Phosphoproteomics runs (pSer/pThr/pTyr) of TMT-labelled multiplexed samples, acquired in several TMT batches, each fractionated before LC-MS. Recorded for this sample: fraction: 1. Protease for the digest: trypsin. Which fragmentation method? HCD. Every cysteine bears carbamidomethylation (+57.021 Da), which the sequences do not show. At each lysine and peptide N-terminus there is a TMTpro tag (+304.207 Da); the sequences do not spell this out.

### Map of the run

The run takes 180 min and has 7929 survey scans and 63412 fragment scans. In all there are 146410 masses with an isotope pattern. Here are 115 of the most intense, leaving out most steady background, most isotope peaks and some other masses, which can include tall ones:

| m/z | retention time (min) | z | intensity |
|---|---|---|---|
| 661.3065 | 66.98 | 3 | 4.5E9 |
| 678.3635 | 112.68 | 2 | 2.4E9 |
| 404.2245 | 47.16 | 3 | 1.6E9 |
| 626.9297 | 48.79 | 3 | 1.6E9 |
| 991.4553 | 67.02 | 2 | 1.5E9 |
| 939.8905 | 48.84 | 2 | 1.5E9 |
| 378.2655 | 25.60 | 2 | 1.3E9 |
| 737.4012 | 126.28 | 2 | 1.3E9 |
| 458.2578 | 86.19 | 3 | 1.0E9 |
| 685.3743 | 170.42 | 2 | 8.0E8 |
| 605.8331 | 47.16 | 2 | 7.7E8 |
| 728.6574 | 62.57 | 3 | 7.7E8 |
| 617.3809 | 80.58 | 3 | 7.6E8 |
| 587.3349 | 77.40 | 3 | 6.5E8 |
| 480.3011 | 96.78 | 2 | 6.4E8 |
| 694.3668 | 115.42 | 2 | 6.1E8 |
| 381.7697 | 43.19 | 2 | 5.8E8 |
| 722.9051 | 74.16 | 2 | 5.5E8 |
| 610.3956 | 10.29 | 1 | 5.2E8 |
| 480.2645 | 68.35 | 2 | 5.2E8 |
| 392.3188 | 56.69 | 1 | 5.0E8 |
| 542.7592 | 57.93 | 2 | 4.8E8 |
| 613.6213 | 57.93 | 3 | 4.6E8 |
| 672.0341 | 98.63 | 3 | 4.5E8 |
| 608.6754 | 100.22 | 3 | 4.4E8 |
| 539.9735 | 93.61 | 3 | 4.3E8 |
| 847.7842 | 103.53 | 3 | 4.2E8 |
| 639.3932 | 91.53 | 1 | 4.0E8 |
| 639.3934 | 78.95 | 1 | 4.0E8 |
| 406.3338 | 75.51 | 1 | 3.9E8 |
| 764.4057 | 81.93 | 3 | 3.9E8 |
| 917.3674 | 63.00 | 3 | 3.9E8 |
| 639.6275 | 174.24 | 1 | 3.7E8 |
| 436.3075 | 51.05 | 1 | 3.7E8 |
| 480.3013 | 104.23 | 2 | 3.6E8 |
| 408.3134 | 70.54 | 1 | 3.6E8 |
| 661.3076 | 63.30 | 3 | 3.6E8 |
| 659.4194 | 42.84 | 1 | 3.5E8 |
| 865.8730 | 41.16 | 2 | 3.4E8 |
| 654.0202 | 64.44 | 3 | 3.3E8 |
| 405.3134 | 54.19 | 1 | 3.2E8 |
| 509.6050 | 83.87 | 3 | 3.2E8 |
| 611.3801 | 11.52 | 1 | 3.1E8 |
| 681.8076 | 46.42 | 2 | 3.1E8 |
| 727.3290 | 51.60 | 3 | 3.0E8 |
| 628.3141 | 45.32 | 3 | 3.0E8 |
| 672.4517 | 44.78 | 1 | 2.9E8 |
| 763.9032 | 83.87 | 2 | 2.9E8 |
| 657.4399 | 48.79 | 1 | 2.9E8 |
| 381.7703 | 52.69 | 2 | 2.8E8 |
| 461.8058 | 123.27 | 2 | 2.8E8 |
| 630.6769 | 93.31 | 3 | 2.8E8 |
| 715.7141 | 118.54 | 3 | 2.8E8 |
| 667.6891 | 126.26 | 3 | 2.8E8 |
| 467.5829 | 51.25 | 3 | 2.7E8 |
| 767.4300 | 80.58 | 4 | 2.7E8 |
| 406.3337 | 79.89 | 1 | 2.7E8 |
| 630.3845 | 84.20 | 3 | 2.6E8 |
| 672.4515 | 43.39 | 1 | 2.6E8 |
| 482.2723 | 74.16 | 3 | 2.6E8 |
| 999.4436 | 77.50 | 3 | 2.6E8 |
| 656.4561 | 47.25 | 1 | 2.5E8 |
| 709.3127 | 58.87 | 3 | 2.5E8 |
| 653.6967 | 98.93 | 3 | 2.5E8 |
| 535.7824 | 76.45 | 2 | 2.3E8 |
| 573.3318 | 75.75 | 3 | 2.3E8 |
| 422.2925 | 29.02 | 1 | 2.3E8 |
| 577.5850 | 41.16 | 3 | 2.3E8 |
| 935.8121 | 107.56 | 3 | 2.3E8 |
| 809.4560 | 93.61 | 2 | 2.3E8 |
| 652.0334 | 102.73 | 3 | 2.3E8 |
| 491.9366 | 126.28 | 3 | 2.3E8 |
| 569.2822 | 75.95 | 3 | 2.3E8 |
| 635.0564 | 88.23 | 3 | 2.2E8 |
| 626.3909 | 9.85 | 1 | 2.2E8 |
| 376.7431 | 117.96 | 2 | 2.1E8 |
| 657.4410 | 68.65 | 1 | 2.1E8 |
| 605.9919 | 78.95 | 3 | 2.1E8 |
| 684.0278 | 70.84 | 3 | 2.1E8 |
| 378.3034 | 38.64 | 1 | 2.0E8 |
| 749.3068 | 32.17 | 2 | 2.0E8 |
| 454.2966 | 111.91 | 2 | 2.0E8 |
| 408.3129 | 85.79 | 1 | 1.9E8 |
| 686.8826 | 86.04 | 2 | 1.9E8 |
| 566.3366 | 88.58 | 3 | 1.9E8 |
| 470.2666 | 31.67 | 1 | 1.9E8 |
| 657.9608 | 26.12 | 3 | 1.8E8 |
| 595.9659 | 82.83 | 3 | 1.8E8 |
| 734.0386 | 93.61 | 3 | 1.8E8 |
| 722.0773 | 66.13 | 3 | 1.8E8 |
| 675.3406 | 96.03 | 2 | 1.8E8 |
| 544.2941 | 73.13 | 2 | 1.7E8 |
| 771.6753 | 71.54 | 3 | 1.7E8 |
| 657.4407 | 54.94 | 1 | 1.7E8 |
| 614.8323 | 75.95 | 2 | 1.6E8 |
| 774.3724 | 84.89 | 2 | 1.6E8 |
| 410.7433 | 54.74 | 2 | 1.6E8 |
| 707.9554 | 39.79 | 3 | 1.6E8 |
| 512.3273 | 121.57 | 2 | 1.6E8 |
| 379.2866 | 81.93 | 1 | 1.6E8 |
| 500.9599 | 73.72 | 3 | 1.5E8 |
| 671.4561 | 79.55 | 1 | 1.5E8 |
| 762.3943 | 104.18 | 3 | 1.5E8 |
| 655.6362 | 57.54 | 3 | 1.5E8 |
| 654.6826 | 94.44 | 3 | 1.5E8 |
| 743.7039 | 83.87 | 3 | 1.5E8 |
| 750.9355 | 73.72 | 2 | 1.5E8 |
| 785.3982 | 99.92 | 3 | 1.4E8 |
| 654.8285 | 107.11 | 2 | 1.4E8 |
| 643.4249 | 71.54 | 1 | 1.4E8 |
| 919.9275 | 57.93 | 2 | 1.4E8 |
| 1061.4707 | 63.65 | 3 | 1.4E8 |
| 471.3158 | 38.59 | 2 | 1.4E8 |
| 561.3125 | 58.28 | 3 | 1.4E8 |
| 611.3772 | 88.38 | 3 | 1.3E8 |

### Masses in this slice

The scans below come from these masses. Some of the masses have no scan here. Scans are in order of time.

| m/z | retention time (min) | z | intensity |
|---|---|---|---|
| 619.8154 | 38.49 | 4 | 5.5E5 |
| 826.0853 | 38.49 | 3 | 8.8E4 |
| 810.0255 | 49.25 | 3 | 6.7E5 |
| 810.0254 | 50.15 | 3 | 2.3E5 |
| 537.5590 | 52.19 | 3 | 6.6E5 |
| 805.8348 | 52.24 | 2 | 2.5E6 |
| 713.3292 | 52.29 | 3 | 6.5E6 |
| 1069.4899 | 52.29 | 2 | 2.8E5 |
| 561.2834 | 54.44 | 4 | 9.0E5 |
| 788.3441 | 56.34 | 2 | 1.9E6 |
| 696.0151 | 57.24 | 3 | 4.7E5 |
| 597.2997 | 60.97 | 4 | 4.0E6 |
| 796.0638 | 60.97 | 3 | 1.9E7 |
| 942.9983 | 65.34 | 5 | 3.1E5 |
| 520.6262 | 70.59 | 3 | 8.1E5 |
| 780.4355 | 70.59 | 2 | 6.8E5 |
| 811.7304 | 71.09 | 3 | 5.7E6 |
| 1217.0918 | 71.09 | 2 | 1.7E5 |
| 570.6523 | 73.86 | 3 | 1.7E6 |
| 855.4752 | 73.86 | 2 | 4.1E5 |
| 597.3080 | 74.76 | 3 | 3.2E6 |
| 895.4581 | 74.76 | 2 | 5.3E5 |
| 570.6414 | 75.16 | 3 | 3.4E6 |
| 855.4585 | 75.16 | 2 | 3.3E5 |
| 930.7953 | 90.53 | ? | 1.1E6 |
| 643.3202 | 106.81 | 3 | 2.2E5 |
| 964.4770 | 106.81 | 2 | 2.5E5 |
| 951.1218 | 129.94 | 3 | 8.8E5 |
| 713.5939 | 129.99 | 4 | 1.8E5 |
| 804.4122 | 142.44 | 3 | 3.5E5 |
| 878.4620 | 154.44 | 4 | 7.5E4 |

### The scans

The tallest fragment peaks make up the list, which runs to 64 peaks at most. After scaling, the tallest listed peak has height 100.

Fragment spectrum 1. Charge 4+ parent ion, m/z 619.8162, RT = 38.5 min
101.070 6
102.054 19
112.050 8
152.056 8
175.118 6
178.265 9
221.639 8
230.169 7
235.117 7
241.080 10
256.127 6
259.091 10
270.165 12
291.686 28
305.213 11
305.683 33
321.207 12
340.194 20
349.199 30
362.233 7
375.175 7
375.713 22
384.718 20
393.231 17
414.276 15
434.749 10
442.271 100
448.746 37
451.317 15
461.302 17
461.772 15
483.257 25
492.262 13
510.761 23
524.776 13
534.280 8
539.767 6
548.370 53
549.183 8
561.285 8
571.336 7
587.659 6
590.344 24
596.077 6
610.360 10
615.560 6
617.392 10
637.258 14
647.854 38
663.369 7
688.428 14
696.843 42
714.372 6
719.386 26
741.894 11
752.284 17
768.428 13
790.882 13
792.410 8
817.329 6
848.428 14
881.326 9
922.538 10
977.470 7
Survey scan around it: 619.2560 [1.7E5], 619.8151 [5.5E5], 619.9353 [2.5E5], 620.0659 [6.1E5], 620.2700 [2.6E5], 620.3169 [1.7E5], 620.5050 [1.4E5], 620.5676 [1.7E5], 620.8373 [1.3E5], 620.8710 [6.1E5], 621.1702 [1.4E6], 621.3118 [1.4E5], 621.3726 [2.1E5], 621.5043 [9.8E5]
Peptide: HPASAQSTPSSTPHAS[Phospho]PK
Conf.: 0.99
Runners-up: n/a
Fragment ions: imm. Q (101.070), b1(2+) (221.639), internal PH (235.117), internal PAS (256.127), b2(2+) (270.165), cleaved tag (305.213), b3(2+) (305.683), b4-H2O(2+) (340.194), b4(2+) (349.199), b5-H2O(2+) (375.713), b5(2+) (384.718), a1 (414.276), b1 (442.271), b6(2+) (448.746), y1 (451.317), y6-H3PO4(2+) (461.772), b7-H2O(2+) (483.257), b7(2+) (492.262), y6(2+) (510.761), y2 (548.370), y7(2+) (561.285), b3 (610.360), prec-NH3(4+) (615.560), y3-H3PO4 (617.392), y10-H3PO4(2+) (647.854), y4-H3PO4 (688.428), y10(2+) (696.843), y12-H3PO4(2+) (741.894), b5 (768.428), y12(2+) (790.882), y6-H3PO4 (922.538)

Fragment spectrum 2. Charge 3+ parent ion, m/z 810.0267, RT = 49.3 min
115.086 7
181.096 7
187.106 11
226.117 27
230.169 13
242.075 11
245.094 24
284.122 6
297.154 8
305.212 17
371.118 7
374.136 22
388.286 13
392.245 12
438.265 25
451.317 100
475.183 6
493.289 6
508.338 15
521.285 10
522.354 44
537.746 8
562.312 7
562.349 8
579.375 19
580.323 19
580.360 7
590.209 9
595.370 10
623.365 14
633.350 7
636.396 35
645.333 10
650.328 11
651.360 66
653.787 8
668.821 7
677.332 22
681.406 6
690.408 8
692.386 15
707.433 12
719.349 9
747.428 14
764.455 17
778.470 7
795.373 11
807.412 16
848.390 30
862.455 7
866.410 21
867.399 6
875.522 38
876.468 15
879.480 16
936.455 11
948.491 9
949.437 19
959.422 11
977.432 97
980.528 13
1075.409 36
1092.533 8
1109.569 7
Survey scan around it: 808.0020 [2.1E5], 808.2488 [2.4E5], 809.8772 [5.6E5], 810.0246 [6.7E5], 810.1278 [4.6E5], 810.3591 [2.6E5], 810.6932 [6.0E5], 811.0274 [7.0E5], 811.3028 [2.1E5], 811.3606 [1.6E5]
Peptide: SEES[Phospho]EEPM[Oxidation]ETDQNAK
Conf.: 0.99
Runners-up: n/a
Fragment ions: internal PM[Oxidation] (245.094), cleaved tag (305.212), internal EPM[Oxidation] (374.136), b1 (392.245), y1 (451.317), internal PM[Oxidation]ET (475.183), a2 (493.289), b2 (521.285), y2 (522.354), internal PM[Oxidation]ETD (590.209), y3 (636.396), y9-CH4SO(2+) (645.333), b3 (650.328), y9-NH3(2+) (668.821), y9(2+) (677.332), b4-H3PO4 (719.349), y4-NH3 (747.428), y4 (764.455), b5-H3PO4 (848.390), y5-NH3 (862.455), y5 (879.480), b6-H3PO4 (977.432), y6 (980.528), b6 (1075.409), y7-NH3 (1092.533), y7 (1109.569)

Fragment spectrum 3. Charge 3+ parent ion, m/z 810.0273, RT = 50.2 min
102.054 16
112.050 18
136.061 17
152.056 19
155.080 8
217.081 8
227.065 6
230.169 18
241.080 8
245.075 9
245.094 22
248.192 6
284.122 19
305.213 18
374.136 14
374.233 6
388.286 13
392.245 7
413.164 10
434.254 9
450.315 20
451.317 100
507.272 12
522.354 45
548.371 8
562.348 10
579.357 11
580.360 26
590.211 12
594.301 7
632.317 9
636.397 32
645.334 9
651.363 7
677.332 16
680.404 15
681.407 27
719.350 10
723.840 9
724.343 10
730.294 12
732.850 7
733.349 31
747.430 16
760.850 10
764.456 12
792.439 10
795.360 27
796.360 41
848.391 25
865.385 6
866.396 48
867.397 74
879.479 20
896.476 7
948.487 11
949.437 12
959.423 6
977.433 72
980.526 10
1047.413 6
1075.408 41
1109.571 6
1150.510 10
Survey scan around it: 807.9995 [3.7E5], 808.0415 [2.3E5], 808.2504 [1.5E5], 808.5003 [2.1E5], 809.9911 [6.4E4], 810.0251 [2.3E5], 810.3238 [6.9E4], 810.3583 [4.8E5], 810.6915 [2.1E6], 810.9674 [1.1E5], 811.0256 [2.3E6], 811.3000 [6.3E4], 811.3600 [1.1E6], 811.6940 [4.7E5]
The same precursor as scan 2. A modification may sit on another residue here, which would move the fragments between the two sites. Recurring here: scan 2's y1, y2, y3, y4, y5, y6, y7 and y9(2+).
Peptide: S[Phospho]EESEEPM[Oxidation]ETDQNAK
Conf.: 0.60
Runners-up: SEES[Phospho]EEPM[Oxidation]ETDQNAK - 0.10; something else - 0.30
Fragment ions for the first candidate: imm. E (102.054), cleaved tag (305.213), internal EPM[Oxidation] (374.136), y1 (451.317), y2 (522.354), internal PM[Oxidation]ETD (590.211), b3-H3PO4 (632.317), y3 (636.397), y9-CH4SO(2+) (645.334), y9(2+) (677.332), b4-H3PO4 (719.350), b3 (730.294), y10-H2O(2+) (732.850), y4-NH3 (747.430), y4 (764.456), b5-H3PO4 (848.391), y5 (879.479), b6-H3PO4 (977.433), y6 (980.526), a6 (1047.413), b6 (1075.408), y7 (1109.571)

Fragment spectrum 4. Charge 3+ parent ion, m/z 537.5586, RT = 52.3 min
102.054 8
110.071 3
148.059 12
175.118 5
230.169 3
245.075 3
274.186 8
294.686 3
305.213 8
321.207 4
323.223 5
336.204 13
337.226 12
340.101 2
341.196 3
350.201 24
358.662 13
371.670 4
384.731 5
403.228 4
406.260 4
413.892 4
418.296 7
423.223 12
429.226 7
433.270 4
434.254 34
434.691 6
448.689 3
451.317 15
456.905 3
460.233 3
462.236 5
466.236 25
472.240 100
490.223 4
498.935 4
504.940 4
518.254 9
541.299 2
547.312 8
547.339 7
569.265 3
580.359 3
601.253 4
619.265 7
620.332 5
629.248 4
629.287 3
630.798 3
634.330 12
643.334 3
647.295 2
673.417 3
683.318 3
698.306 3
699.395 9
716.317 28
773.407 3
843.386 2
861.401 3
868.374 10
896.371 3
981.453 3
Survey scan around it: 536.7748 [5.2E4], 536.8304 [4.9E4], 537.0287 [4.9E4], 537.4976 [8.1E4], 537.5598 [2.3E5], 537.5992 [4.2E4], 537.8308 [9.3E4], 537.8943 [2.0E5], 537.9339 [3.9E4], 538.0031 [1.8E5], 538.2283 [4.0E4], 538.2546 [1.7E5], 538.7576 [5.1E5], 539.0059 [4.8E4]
Peptide: ELS[Phospho]T[Phospho]PERGEE
Conf.: 0.99
Runners-up: n/a
Fragment ions: imm. E (102.054), y1 (148.059), cleaved tag (305.213), y6(2+) (358.662), a1 (406.260), b1 (434.254), y4 (490.223), b2 (547.339), internal PERGE (569.265), y5-H2O (601.253), y5 (619.265), b9-H3PO4(2+) (683.318), y6-H2O (698.306), y6 (716.317)

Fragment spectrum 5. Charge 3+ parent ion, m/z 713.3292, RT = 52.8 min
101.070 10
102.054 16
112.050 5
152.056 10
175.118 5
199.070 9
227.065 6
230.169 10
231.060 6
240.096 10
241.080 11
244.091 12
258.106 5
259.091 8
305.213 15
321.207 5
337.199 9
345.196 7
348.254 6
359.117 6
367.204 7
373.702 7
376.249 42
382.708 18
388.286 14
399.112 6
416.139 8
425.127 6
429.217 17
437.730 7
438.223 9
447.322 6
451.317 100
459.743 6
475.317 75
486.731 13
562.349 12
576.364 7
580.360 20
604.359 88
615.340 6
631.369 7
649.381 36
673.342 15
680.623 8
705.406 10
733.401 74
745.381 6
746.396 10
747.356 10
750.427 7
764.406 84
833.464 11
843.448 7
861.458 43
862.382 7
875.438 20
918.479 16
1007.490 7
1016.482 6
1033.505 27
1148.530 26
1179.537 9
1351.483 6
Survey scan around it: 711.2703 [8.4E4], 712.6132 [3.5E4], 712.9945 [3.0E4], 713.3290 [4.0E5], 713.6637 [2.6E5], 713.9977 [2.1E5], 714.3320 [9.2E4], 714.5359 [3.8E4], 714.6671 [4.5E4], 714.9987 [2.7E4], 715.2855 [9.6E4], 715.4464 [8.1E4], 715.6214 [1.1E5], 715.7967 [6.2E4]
Peptide: AVEEQGDDQDS[Phospho]EK
Conf.: 0.99
Runners-up: n/a
Fragment ions: imm. Q (101.070), imm. E (102.054), internal DD (231.060), internal EQ-H2O (240.096), internal EE-H2O (241.080), internal DQ (244.091), internal EQ (258.106), internal EE (259.091), cleaved tag (305.213), a1 (348.254), internal DDQ (359.117), b1 (376.249), y4-H3PO4(2+) (382.708), internal QGDD (416.139), a2 (447.322), y1 (451.317), b2 (475.317), y2-H2O (562.349), a3 (576.364), y2 (580.360), b3 (604.359), y3-H3PO4 (649.381), a4 (705.406), b4 (733.401), y3 (747.356), y4-H3PO4 (764.406), a5 (833.464), b5-H2O (843.448), b5 (861.458), y4 (862.382), b6 (918.479), y6-H3PO4 (1007.490), b7-NH3 (1016.482), b7 (1033.505), b8 (1148.530), y8-H3PO4 (1179.537)

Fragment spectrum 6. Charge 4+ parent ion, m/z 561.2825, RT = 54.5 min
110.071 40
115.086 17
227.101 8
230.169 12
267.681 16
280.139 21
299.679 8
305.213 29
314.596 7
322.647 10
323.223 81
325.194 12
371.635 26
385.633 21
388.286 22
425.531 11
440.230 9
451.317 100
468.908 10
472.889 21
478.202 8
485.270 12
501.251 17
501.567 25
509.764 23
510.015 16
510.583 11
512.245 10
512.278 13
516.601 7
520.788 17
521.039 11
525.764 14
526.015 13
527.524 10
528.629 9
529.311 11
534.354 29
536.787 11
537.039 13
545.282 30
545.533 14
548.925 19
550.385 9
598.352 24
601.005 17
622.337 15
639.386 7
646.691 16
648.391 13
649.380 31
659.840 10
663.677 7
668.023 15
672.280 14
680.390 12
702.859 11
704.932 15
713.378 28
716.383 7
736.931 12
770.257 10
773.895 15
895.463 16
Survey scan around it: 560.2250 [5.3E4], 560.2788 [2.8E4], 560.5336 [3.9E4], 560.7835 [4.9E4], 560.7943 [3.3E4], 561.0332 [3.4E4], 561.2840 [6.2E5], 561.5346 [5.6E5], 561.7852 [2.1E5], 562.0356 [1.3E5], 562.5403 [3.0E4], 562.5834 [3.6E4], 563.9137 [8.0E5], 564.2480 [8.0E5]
Peptide: unknown

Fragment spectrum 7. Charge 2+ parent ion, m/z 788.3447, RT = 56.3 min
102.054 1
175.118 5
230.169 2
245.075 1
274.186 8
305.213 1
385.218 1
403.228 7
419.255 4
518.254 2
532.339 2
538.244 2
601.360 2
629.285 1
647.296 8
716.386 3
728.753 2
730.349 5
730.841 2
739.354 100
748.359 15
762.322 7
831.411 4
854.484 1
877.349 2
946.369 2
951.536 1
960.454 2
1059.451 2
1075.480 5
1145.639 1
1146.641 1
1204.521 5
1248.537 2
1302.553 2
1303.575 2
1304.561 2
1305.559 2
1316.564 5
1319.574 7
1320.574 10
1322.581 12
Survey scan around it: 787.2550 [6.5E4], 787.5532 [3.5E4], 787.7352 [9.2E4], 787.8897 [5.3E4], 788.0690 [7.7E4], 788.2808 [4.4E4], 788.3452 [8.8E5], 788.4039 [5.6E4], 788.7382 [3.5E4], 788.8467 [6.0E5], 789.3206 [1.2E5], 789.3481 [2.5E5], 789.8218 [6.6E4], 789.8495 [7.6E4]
Peptide: NIS[Phospho]DDEDEVR
Conf.: 0.99
Runners-up: n/a
Fragment ions: imm. E (102.054), y1 (175.118), internal DE (245.075), y2 (274.186), cleaved tag (305.213), y3-H2O (385.218), y3 (403.228), b1 (419.255), y4 (518.254), b2 (532.339), b3-H3PO4 (601.360), y5-H2O (629.285), y5 (647.296), b4-H3PO4 (716.386), prec-H3PO4(2+) (739.354), y6 (762.322), b5-H3PO4 (831.411), y7 (877.349), y8-H3PO4 (946.369), b6-H3PO4 (960.454), y9-H3PO4 (1059.451), b7-H3PO4 (1075.480), b8-H3PO4 (1204.521)

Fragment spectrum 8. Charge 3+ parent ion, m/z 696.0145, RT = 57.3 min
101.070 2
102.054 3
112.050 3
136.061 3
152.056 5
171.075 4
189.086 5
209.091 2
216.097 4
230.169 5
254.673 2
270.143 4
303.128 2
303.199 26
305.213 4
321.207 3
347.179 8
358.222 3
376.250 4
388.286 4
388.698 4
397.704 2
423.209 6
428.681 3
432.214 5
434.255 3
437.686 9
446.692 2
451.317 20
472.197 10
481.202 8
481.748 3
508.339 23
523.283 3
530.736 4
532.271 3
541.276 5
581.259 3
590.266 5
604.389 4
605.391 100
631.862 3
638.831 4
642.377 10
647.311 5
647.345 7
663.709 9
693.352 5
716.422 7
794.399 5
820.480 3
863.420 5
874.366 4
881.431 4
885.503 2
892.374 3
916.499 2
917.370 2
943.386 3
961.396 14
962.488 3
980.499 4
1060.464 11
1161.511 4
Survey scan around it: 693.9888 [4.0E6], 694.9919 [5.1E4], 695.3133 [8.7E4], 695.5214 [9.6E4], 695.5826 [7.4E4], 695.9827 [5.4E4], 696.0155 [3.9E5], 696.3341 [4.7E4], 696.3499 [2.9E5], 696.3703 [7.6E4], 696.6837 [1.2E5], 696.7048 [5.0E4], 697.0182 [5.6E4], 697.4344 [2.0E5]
Peptide: AM[Oxidation]S[Phospho]TTSVTSSQPGK
Conf.: 0.85
Runners-up: AM[Oxidation]ST[Phospho]TSVTSSQPGK - 0.10
Fragment ions for the first candidate: imm. Q (101.070), internal TS-H2O (171.075), internal TS (189.086), internal SQ (216.097), y2(2+) (254.673), internal SSQ (303.128), y3(2+) (303.199), cleaved tag (305.213), b1 (376.250), y1 (451.317), y2 (508.339), b2 (523.283), y3 (605.391), b4-H3PO4 (693.352), y4-NH3 (716.422), b5-H3PO4 (794.399), y5 (820.480), b5-H2O (874.366), b6-H3PO4 (881.431), b5 (892.374), b6-H2O (961.396), b7-H3PO4 (980.499), b7-H2O (1060.464), b8-H2O (1161.511)

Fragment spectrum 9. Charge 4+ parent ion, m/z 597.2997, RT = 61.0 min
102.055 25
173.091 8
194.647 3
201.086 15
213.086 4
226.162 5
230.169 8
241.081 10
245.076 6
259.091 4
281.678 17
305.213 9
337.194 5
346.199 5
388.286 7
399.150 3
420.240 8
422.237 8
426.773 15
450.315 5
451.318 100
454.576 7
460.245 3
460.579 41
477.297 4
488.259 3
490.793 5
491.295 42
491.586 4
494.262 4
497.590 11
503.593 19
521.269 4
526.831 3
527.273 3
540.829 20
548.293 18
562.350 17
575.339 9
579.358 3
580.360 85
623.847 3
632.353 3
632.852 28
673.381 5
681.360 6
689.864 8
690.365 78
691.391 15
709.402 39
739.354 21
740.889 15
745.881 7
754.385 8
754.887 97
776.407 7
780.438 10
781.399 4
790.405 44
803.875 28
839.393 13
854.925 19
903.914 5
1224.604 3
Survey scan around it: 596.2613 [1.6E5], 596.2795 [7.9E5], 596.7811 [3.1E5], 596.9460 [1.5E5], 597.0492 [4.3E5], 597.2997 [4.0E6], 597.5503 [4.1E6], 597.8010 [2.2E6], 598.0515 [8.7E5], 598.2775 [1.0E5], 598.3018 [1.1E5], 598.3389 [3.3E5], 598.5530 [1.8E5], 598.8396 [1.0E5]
Peptide: DKEVS[Phospho]DDEAEEK
Conf.: 0.99
Runners-up: n/a
Fragment ions: imm. E (102.055), internal EA-CO (173.091), internal EA (201.086), y1(2+) (226.162), internal EE-H2O (241.081), internal DE (245.076), internal EE (259.091), y2-H2O(2+) (281.678), cleaved tag (305.213), y3-H2O(2+) (346.199), b1 (420.240), b2(2+) (426.773), y1 (451.318), b3(2+) (491.295), b4(2+) (540.829), y2-H2O (562.350), b5-H3PO4(2+) (575.339), y2 (580.360), b6-H3PO4(2+) (632.852), b7-H3PO4(2+) (690.365), y3-H2O (691.391), y3 (709.402), b7(2+) (739.354), b8-H3PO4(2+) (754.887), y4 (780.438), b9-H3PO4(2+) (790.405), b8(2+) (803.875), b9(2+) (839.393), b10-H3PO4(2+) (854.925), b10(2+) (903.914)

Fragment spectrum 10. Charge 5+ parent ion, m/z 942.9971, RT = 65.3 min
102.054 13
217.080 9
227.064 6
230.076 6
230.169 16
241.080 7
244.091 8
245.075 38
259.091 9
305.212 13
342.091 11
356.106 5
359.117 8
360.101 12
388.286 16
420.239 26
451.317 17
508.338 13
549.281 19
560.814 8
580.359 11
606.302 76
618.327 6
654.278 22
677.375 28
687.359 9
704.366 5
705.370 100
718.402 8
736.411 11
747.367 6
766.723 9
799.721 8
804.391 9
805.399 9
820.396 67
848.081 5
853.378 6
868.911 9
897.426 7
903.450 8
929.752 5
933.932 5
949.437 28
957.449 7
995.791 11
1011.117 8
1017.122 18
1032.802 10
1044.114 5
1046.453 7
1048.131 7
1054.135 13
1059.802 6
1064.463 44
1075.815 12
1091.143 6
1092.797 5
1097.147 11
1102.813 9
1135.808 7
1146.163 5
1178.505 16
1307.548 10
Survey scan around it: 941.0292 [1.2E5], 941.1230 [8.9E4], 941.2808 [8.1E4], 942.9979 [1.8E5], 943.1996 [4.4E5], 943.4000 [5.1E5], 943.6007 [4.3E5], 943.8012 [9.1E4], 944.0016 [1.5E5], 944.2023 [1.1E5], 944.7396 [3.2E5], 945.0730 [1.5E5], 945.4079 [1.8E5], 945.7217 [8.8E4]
Peptide: DEGVDEDNEEEDEDM[Oxidation]EDKEENEEDREVS[Phospho]SEK
Conf.: 0.60
Runners-up: DEGVDEDNEEEDEDM[Oxidation]EDKEENEEDREVSS[Phospho]EK - 0.35
Fragment ions for the first candidate: imm. E (102.054), internal SE (217.080), internal DE-H2O (227.064), internal DN (230.076), internal EE-H2O (241.080), internal NE (244.091), internal DE (245.075), internal EE (259.091), cleaved tag (305.212), internal DED-H2O (342.091), internal EDN (359.117), internal DED (360.101), b1 (420.239), y1 (451.317), b2 (549.281), y7-H3PO4(2+) (560.814), y2 (580.359), b3 (606.302), y8-H3PO4(2+) (618.327), a4 (677.375), b4-H2O (687.359), b4 (705.370), y4-H3PO4 (736.411), y10-H3PO4(2+) (747.367), y11-H3PO4(2+) (804.391), b5 (820.396), y11(2+) (853.378), y12-H3PO4(2+) (868.911), y17(3+) (929.752), b6 (949.437), b7-H2O (1046.453), b7 (1064.463), b8 (1178.505), b9 (1307.548)

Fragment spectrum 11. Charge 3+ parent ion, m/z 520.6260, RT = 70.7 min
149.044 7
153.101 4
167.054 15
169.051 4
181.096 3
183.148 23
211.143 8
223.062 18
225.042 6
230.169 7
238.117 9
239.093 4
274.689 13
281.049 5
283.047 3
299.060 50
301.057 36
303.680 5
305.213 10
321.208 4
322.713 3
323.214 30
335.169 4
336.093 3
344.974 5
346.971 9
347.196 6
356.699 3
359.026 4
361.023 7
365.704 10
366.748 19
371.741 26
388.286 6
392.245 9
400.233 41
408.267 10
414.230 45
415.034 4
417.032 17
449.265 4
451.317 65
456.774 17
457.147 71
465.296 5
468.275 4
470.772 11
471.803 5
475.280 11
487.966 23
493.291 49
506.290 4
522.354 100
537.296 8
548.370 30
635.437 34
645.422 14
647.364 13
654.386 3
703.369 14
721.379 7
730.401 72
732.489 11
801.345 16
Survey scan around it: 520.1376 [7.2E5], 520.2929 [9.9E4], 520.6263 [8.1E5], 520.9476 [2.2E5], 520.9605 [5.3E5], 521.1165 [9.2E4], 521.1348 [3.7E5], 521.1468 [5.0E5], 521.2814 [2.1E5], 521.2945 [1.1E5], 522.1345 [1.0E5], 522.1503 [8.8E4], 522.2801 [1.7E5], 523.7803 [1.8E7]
Peptide: STPGT[Phospho]PLAK
Conf.: 0.99
Runners-up: n/a
Fragment ions: cleaved tag (305.213), internal PGT[Phospho] (336.093), y4(2+) (366.748), b1 (392.245), y5-H3PO4(2+) (408.267), y1 (451.317), a2 (465.296), b2-H2O (475.280), prec-H3PO4(3+) (487.966), b2 (493.291), y2 (522.354), y3 (635.437), b4 (647.364), b5-H3PO4 (730.401), y4 (732.489)

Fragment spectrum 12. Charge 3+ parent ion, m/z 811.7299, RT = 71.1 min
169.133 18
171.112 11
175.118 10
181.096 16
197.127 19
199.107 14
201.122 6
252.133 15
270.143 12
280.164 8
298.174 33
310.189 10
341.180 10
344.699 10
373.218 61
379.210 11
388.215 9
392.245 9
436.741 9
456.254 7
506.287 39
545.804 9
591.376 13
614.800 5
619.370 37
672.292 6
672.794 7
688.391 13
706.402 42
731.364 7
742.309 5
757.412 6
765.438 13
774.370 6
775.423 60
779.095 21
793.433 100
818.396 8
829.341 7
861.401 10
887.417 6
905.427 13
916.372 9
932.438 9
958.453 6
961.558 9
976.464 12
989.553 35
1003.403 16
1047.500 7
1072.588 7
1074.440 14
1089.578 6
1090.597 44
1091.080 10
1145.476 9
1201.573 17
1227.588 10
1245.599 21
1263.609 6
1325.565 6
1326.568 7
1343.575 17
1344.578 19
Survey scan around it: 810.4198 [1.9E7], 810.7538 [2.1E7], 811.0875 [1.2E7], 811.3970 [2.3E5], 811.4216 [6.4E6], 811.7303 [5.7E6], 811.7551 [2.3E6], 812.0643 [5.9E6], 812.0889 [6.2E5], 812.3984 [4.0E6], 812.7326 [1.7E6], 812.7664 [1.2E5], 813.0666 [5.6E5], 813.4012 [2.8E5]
Peptide: SNISSPVTPTAASSSSTT[Phospho]PTR
Conf.: 0.95
Runners-up: n/a
Fragment ions: internal PV-CO (169.133), internal TP-CO (171.112), y1 (175.118), internal TP-H2O (181.096), internal PV (197.127), internal TP (199.107), internal IS (201.122), internal PTA-H2O (252.133), internal PTA (270.143), internal PVT-H2O (280.164), internal PVT (298.174), internal PTAA (341.180), y3 (373.218), b1 (392.245), y4-H3PO4 (456.254), b2 (506.287), a3 (591.376), b3 (619.370), y13(2+) (672.292), y13(2+) isotope (672.794), b4-H2O (688.391), b4 (706.402), y7-H3PO4 (731.364), y6 (742.309), a5 (765.438), b5-H2O (775.423), b5 (793.433), y8-H3PO4 (818.396), y7 (829.341), y9-H3PO4 (905.427), y8 (916.372), a7 (961.558), y10-H3PO4 (976.464), b7 (989.553), y9 (1003.403), y11-H3PO4 (1047.500), b8-H2O (1072.588), y10 (1074.440), b8 (1090.597), y11 (1145.476), y13-H3PO4 (1245.599), y13-H2O (1325.565), y13-H2O isotope (1326.568), y13 (1343.575), y13 isotope (1344.578)

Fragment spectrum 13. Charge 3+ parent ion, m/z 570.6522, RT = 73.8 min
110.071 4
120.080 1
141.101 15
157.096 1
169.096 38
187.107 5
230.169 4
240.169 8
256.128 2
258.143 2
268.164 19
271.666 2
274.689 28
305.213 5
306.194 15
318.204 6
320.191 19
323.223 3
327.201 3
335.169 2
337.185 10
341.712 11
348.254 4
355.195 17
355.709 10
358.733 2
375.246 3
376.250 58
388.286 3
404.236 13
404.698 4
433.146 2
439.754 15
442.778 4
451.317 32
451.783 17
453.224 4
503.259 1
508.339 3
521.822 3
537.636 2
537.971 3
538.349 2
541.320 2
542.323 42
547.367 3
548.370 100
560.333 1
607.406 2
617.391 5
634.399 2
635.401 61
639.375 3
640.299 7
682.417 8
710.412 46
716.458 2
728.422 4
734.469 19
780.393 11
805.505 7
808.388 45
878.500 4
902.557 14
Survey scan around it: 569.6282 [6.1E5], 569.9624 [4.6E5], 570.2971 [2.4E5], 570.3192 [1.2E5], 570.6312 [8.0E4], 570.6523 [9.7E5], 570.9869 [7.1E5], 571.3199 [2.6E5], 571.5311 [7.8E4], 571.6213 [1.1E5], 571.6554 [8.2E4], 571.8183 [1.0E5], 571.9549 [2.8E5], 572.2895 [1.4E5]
Peptide: APS[Phospho]PAPAVSPK
Conf.: 0.99
Runners-up: n/a
Fragment ions: internal PA-CO (141.101), internal PA (169.096), internal VS (187.107), internal AVS (258.143), internal PAV (268.164), y2(2+) (274.689), cleaved tag (305.213), y3(2+) (318.204), internal PAPA (337.185), a1 (348.254), internal PAVS (355.195), y4-H2O(2+) (358.733), b1 (376.250), internal PS[Phospho]PA (433.146), y6-H2O(2+) (442.778), y1 (451.317), y6(2+) (451.783), b3-H3PO4 (542.323), y2 (548.370), y3-H2O (617.391), y3 (635.401), b4-H3PO4 (639.375), b3 (640.299), b5-H3PO4 (710.412), y4-H2O (716.458), y4 (734.469), a5 (780.393), y5 (805.505), b5 (808.388), b7-H3PO4 (878.500), y6 (902.557)

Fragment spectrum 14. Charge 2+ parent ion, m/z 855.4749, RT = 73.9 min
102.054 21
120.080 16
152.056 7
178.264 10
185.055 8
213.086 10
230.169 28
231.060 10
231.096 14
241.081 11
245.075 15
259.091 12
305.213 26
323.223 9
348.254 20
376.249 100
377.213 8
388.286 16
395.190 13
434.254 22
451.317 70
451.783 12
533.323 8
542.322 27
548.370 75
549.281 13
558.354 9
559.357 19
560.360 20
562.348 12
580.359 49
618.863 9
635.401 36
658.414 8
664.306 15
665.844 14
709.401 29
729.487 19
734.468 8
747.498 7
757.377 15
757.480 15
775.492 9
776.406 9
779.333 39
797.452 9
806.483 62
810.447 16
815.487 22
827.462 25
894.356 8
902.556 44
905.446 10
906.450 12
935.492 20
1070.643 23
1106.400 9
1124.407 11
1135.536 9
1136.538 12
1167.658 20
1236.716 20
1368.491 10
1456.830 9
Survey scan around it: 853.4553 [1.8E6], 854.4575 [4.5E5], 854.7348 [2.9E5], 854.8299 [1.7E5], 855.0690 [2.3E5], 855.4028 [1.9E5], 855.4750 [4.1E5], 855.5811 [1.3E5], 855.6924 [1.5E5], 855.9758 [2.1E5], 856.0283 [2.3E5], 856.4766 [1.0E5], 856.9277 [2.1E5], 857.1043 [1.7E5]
Same neutral mass as scan 13, in a different charge state and at about the same time. Recurring here: scan 13's b1, y1, y2, y3, y4, y6 and y6(2+).
Peptide: APS[Phospho]PAPAVSPK
Conf.: 0.99
Runners-up: n/a
Fragment ions: cleaved tag (305.213), a1 (348.254), b1 (376.249), y1 (451.317), y6(2+) (451.783), b3-H3PO4 (542.322), y2 (548.370), y10-H3PO4(2+) (618.863), y3 (635.401), y4 (734.468), prec-H3PO4(2+) (806.483), y6 (902.556), b6 (905.446), y8 (1070.643), y10-H3PO4 (1236.716)

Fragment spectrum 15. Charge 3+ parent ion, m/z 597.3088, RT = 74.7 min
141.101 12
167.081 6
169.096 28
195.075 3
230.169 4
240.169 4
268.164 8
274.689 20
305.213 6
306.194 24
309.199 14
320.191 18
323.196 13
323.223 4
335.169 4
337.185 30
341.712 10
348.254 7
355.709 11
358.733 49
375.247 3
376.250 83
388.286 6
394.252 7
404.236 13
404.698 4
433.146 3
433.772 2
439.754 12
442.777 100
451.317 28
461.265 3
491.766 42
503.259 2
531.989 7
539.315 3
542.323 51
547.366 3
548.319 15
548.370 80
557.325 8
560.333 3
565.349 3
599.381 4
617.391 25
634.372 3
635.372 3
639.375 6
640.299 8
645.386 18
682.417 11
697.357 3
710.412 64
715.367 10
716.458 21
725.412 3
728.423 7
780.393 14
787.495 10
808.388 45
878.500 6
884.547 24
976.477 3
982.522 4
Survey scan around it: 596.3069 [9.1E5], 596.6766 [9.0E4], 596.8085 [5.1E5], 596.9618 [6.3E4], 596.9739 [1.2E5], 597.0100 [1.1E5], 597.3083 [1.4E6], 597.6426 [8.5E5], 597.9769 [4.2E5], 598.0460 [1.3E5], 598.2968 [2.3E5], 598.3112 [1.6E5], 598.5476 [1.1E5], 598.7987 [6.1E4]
Relative to scan 14, this peptide measures about 79.97 Da heavier. Shared peaks include scan 14's b1, y1 and y2. Moved by the same mass, divided by the ion's charge: scan 14's y3 to 715.367, y6 to 982.522, y6(2+) to 491.766.
Peptide: APS[Phospho]PAPAVS[Phospho]PK
Conf.: 0.99
Runners-up: n/a
Fragment ions: internal PA-CO (141.101), internal PA (169.096), internal PAV (268.164), y2(2+) (274.689), cleaved tag (305.213), y3-H3PO4(2+) (309.199), internal PAPA (337.185), a1 (348.254), y4-H3PO4(2+) (358.733), b1 (376.250), y5-H3PO4(2+) (394.252), internal PS[Phospho]PA (433.146), y6-H3PO4(2+) (442.777), y1 (451.317), y6(2+) (491.766), b3-H3PO4 (542.323), y2 (548.370), y3-H3PO4 (617.391), b4-H3PO4 (639.375), b3 (640.299), y3-H2O (697.357), b5-H3PO4 (710.412), y3 (715.367), y4-H3PO4 (716.458), a5 (780.393), y5-H3PO4 (787.495), b5 (808.388), b7-H3PO4 (878.500), y6-H3PO4 (884.547), b7 (976.477), y6 (982.522)

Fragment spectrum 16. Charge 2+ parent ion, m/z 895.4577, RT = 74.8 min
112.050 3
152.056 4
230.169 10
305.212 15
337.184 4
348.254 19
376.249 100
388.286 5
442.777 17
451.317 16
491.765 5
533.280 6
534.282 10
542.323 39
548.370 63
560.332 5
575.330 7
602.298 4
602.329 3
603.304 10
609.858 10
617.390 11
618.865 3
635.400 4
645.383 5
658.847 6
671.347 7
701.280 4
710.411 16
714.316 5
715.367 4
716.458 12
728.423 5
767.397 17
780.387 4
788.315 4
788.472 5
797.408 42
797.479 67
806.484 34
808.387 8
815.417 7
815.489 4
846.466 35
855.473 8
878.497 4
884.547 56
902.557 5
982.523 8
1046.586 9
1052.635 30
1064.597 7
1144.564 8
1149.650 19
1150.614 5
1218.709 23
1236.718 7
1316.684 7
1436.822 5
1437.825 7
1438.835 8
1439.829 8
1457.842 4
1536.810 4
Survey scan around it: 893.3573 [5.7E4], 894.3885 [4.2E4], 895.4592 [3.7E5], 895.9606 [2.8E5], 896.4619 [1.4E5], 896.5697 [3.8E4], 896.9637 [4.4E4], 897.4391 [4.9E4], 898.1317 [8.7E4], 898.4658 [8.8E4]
Same neutral mass as scan 15, in a different charge state and at about the same time. Shared peaks include that scan's b1, b5, y1, y2, y3, y6 and y6(2+).
Peptide: APS[Phospho]PAPAVS[Phospho]PK
Conf.: 0.99
Runners-up: n/a
Fragment ions: cleaved tag (305.212), internal PAPA (337.184), a1 (348.254), b1 (376.249), y6-H3PO4(2+) (442.777), y1 (451.317), y6(2+) (491.765), b3-H3PO4 (542.323), y2 (548.370), y3-H3PO4 (617.390), y10-H3PO4(2+) (658.847), b5-H3PO4 (710.411), y3 (715.367), y4-H3PO4 (716.458), y4-NH3 (797.408), b5 (808.387), prec-H3PO4(2+) (846.466), b7-H3PO4 (878.497), y6-H3PO4 (884.547), y6 (982.523), y8-H3PO4 (1052.635), b9-H3PO4 (1144.564), y8 (1150.614), y10-H3PO4 (1316.684)

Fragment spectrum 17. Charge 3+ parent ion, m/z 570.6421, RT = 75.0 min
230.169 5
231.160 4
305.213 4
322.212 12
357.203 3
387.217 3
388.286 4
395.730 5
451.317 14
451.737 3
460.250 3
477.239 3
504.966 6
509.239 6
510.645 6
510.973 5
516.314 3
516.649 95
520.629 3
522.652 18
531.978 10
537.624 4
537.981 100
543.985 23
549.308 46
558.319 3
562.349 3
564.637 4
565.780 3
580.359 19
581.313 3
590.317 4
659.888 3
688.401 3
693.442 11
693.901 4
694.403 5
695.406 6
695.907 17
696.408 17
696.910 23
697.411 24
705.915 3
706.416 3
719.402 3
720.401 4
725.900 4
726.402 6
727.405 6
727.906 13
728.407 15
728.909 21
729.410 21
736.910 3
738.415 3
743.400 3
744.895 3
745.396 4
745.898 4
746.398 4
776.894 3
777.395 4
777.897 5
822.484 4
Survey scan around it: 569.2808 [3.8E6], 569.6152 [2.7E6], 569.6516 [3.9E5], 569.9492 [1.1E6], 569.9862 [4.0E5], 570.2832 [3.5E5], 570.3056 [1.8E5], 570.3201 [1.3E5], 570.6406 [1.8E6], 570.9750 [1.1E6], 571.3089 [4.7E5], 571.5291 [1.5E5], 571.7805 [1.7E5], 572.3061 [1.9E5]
Peptide: RLS[Phospho]M[Oxidation]EIEK
Conf.: 0.98
Runners-up: n/a
Fragment ions: b1(2+) (231.160), cleaved tag (305.213), b3-H3PO4(2+) (322.212), b4-H3PO4(2+) (395.730), y1 (451.317), b5-H3PO4(2+) (460.250), b5(2+) (509.239), prec-H3PO4(3+) (537.981), prec-CH4SO(3+) (549.308), y2-H2O (562.349), prec-H2O(3+) (564.637), b6(2+) (565.780), y2 (580.359), b7-H3PO4(2+) (581.313), y3 (693.442), y4 (822.484)

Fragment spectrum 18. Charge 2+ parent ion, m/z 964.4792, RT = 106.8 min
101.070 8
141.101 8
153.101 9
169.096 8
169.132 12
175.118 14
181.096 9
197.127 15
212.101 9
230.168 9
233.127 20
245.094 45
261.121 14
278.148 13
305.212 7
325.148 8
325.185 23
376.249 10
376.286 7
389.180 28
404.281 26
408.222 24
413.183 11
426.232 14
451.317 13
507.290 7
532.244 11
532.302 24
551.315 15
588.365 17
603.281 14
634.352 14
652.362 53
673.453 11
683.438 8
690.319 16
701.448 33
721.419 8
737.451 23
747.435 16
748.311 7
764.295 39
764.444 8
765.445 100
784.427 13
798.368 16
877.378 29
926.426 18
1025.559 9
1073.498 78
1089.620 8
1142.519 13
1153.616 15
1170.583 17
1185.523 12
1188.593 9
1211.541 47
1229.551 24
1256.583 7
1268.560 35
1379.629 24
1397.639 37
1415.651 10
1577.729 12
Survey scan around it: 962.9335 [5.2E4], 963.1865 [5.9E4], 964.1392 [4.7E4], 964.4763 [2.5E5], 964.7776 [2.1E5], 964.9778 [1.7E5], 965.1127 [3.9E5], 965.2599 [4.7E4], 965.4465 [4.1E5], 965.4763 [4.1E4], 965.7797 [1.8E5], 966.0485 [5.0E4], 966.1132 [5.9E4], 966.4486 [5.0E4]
Peptide: ASS[Phospho]PAQCVTPVQTVV
Conf.: 0.50
Runners-up: AS[Phospho]SPAQCVTPVQTVV - 0.05; something else - 0.45
Fragment ions for the first candidate: imm. Q (101.070), cleaved tag (305.212), b1 (376.249), b3-H3PO4 (532.302), b5 (798.368), b6 (926.426), b8 (1185.523), b9-H3PO4 (1188.593), b9-H2O (1268.560)

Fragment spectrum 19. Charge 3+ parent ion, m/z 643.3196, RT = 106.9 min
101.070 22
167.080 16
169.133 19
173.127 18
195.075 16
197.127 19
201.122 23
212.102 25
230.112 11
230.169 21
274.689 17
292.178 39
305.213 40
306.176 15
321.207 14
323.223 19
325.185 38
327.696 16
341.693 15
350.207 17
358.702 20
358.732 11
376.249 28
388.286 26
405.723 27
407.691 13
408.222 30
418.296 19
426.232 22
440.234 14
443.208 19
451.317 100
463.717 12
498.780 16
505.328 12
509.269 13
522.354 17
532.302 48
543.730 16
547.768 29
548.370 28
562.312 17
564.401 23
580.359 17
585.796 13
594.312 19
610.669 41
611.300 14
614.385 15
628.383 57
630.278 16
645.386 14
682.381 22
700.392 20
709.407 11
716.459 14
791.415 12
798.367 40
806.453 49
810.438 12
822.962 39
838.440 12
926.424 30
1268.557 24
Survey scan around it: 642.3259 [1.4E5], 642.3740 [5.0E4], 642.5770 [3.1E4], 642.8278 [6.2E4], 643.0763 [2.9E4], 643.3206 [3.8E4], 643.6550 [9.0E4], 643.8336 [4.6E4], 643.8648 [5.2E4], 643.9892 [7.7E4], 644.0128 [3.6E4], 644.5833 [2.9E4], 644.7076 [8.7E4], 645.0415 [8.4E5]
Peptide: ASS[Phospho]PAQCVTPVQTVV
Conf.: 0.45
Runners-up: AS[Phospho]SPAQCVTPVQTVV - 0.05; something else - 0.50
Fragment ions for the first candidate: imm. Q (101.070), cleaved tag (305.213), b1 (376.249), b3-H3PO4 (532.302), prec-H3PO4(3+) (610.669), b3 (630.278), b5-H3PO4 (700.392), b5 (798.367), b6 (926.424), b9-H2O (1268.557)

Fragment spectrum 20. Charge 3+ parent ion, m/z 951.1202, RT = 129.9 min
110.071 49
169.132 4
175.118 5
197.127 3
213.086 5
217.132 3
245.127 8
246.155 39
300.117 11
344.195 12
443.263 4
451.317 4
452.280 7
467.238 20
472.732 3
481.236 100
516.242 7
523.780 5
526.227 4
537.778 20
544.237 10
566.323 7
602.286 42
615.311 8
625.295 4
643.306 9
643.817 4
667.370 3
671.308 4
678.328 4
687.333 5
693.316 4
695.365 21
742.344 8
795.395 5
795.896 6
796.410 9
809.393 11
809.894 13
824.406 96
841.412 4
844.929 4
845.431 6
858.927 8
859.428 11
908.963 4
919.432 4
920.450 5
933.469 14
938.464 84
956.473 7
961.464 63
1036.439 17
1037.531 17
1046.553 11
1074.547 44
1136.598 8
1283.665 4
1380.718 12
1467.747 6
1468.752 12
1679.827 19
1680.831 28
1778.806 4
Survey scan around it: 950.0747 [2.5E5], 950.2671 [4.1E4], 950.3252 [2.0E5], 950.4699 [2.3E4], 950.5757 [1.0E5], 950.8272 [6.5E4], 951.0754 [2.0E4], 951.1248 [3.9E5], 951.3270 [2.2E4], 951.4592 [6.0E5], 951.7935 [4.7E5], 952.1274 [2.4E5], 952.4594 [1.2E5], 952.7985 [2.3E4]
Peptide: FNEEHIPDSPFVVPVAS[Phospho]PSGDAR
Conf.: 0.99
Runners-up: n/a
Fragment ions: imm. H (110.071), internal VP-CO (169.132), y1 (175.118), internal VP (197.127), internal PD (213.086), internal PF-CO (217.132), internal PF (245.127), y2 (246.155), internal PDS (300.117), internal PFV (344.195), internal PFVV (443.263), b1 (452.280), b5(2+) (481.236), b6(2+) (537.778), internal PDSPF (544.237), b2 (566.323), y6 (602.286), internal PDSPFV (643.306), b8(2+) (643.817), a3 (667.370), y7-H3PO4 (671.308), b9-H2O(2+) (678.328), b9(2+) (687.333), b3 (695.365), y8-H3PO4 (742.344), a4 (796.410), b11(2+) (809.393), b11(2+) isotope (809.894), b4 (824.406), y9-H3PO4 (841.412), b12(2+) (858.927), b12(2+) isotope (859.428), a5 (933.469), y10-H3PO4 (938.464), b5 (961.464), y10 (1036.439), y11-H3PO4 (1037.531), a6 (1046.553), b6 (1074.547), y12-H3PO4 (1136.598), y13-H3PO4 (1283.665), y14-H3PO4 (1380.718), y15-H3PO4 (1467.747), y17-H3PO4 (1679.827), y17-H3PO4 isotope (1680.831)

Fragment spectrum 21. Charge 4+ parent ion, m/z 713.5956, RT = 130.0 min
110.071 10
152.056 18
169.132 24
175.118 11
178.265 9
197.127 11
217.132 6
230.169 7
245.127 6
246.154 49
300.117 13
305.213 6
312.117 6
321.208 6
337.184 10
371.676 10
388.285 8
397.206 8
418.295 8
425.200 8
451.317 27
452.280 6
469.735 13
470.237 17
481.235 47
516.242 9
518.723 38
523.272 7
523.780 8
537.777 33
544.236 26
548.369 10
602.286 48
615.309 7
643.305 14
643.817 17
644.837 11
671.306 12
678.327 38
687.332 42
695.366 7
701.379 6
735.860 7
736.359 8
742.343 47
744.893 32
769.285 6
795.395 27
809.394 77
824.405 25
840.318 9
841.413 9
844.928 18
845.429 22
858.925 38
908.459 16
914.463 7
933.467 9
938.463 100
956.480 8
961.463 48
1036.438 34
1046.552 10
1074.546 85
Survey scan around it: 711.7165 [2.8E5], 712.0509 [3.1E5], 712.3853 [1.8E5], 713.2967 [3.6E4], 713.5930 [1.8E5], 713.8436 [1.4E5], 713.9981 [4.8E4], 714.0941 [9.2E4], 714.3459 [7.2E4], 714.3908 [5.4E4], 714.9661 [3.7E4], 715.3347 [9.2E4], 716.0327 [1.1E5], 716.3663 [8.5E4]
The same neutral mass as scan 20, in a different charge state and at about the same time. Recurring here: scan 20's b8(2+), b9(2+), b11(2+), b12(2+), y1, y2, y6 and y10.
Peptide: FNEEHIPDSPFVVPVAS[Phospho]PSGDAR
Conf.: 0.99
Runners-up: n/a
Fragment ions: imm. H (110.071), internal VP-CO (169.132), y1 (175.118), internal VP (197.127), internal PF-CO (217.132), internal PF (245.127), y2 (246.154), internal PDS (300.117), cleaved tag (305.213), y8-H3PO4(2+) (371.676), b1 (452.280), y10-H3PO4(2+) (469.735), b5(2+) (481.235), y10(2+) (518.723), b6(2+) (537.777), internal PDSPF (544.236), y6 (602.286), internal PDSPFV (643.305), b8(2+) (643.817), y7-H3PO4 (671.306), b9-H2O(2+) (678.327), b9(2+) (687.332), b3 (695.366), b10(2+) (735.860), b10(2+) isotope (736.359), y8-H3PO4 (742.343), y7 (769.285), b11(2+) (809.394), b4 (824.405), y8 (840.318), y9-H3PO4 (841.413), b12(2+) (858.925), b13(2+) (908.459), a5 (933.467), y10-H3PO4 (938.463), b5 (961.463), y10 (1036.438), a6 (1046.552), b6 (1074.546)

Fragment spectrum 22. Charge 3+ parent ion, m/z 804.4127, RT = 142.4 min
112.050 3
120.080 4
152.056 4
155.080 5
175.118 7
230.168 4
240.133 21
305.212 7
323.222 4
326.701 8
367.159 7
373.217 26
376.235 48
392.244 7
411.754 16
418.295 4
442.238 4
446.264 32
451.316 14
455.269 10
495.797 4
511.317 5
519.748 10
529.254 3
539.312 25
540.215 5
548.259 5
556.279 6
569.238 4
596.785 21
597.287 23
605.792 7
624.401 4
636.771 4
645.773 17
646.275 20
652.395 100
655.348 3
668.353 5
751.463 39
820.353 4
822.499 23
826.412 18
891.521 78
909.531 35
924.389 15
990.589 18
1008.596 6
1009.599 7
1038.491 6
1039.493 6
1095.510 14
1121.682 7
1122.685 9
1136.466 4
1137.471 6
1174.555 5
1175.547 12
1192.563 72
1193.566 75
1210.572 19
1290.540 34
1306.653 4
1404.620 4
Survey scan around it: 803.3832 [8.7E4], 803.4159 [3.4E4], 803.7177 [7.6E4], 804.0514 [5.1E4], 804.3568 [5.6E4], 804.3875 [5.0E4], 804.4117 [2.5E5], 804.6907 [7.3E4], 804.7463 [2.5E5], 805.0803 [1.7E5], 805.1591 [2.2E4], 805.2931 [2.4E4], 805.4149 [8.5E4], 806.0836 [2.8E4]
Peptide: SFLVASVLPGPDGNVNS[Phospho]PTR
Conf.: 0.99
Runners-up: n/a
Fragment ions: imm. F (120.080), internal PG (155.080), y1 (175.118), cleaved tag (305.212), internal PGPD (367.159), y3 (373.217), b1 (392.244), y4-H3PO4 (442.238), a2 (511.317), y10-H3PO4(2+) (519.748), b2 (539.312), y4 (540.215), y11-H3PO4(2+) (548.259), y5-H3PO4 (556.279), y12-H3PO4(2+) (596.785), y12-H3PO4(2+) isotope (597.287), a3 (624.401), y12-H2O(2+) (636.771), y12(2+) (645.773), y12(2+) isotope (646.275), b3 (652.395), y6-H3PO4 (655.348), b4 (751.463), b5 (822.499), y8-H3PO4 (826.412), b6-H2O (891.521), b6 (909.531), y8 (924.389), b7-H2O (990.589), b7 (1008.596), b7 isotope (1009.599), y10-H3PO4 (1038.491), y10-H3PO4 isotope (1039.493), y11-H3PO4 (1095.510), b8 (1121.682), b8 isotope (1122.685), y10 (1136.466), y10 isotope (1137.471), y12-H3PO4 (1192.563), y12-H3PO4 isotope (1193.566), y12 (1290.540)

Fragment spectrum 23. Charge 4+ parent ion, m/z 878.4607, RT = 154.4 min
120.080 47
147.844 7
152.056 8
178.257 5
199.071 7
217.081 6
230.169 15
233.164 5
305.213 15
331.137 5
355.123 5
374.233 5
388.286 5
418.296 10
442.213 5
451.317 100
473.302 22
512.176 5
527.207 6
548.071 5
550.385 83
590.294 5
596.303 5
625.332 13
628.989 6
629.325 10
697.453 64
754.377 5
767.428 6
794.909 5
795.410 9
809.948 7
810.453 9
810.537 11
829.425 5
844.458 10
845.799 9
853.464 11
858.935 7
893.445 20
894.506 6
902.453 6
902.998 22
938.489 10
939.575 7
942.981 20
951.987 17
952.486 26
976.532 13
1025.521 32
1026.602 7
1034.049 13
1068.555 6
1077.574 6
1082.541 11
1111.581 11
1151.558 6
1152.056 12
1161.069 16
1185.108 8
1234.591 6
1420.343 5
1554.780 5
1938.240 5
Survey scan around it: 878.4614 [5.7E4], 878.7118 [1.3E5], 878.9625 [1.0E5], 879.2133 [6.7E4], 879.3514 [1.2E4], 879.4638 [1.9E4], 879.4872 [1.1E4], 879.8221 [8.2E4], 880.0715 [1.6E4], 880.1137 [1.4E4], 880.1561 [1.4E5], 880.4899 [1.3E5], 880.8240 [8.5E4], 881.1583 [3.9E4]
Peptide: S[Phospho]VPNTPLRPNQQSVFNSSFSELFVK
Conf.: 0.90
Runners-up: SVPNT[Phospho]PLRPNQQSVFNSSFSELFVK - 0.05
Fragment ions for the first candidate: imm. F (120.080), internal SE-H2O (199.071), internal SE (217.081), cleaved tag (305.213), y1 (451.317), b2-H3PO4 (473.302), y2 (550.385), b8(2+) (625.332), y3 (697.453), b11(2+) (794.909), b11(2+) isotope (795.410), b12-H3PO4(2+) (809.948), b12-H3PO4(2+) isotope (810.453), y4 (810.537), y19(3+) (844.458), b13-H3PO4(2+) (853.464), b12(2+) (858.935), b13-H2O(2+) (893.445), b13(2+) (902.453), b14-H3PO4(2+) (902.998), y5 (939.575), b14-H2O(2+) (942.981), b14(2+) (951.987), b14(2+) isotope (952.486), b15-H3PO4(2+) (976.532), b15(2+) (1025.521), y6 (1026.602), b16(2+) (1082.541), b18-NH3(2+) (1161.069), b19-NH3(2+) (1234.591)

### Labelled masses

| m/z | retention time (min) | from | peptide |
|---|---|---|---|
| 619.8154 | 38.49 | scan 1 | HPASAQSTPSSTPHAS[Phospho]PK |
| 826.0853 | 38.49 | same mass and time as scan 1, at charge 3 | HPASAQSTPSSTPHAS[Phospho]PK |
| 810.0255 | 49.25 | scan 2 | SEES[Phospho]EEPM[Oxidation]ETDQNAK |
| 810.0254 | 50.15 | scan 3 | S[Phospho]EESEEPM[Oxidation]ETDQNAK (uncertain) |
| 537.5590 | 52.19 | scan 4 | ELS[Phospho]T[Phospho]PERGEE |
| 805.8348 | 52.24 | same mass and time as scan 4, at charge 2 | ELS[Phospho]T[Phospho]PERGEE |
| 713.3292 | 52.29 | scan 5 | AVEEQGDDQDS[Phospho]EK |
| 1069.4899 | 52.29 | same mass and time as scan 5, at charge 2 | AVEEQGDDQDS[Phospho]EK |
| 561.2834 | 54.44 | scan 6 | unassigned |
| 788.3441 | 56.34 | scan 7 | NIS[Phospho]DDEDEVR |
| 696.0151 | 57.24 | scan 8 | AM[Oxidation]S[Phospho]TTSVTSSQPGK (site uncertain) |
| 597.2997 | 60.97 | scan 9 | DKEVS[Phospho]DDEAEEK |
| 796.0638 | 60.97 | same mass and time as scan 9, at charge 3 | DKEVS[Phospho]DDEAEEK |
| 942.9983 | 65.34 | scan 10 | DEGVDEDNEEEDEDM[Oxidation]EDKEENEEDREVS[Phospho]SEK (site uncertain) |
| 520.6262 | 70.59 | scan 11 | STPGT[Phospho]PLAK |
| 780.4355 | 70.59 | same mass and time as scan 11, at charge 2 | STPGT[Phospho]PLAK |
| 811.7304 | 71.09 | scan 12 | SNISSPVTPTAASSSSTT[Phospho]PTR |
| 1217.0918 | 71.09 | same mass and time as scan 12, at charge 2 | SNISSPVTPTAASSSSTT[Phospho]PTR |
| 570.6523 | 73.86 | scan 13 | APS[Phospho]PAPAVSPK |
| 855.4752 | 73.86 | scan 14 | APS[Phospho]PAPAVSPK |
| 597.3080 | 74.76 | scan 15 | APS[Phospho]PAPAVS[Phospho]PK |
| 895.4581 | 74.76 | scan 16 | APS[Phospho]PAPAVS[Phospho]PK |
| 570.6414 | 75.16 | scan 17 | RLS[Phospho]M[Oxidation]EIEK |
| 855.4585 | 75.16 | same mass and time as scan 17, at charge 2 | RLS[Phospho]M[Oxidation]EIEK |
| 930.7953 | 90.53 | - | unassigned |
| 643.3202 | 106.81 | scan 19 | ASS[Phospho]PAQCVTPVQTVV (only a guess) |
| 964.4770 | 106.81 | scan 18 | ASS[Phospho]PAQCVTPVQTVV (uncertain) |
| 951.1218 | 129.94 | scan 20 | FNEEHIPDSPFVVPVAS[Phospho]PSGDAR |
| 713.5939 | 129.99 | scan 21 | FNEEHIPDSPFVVPVAS[Phospho]PSGDAR |
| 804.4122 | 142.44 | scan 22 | SFLVASVLPGPDGNVNS[Phospho]PTR |
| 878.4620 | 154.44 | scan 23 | S[Phospho]VPNTPLRPNQQSVFNSSFSELFVK (site uncertain) |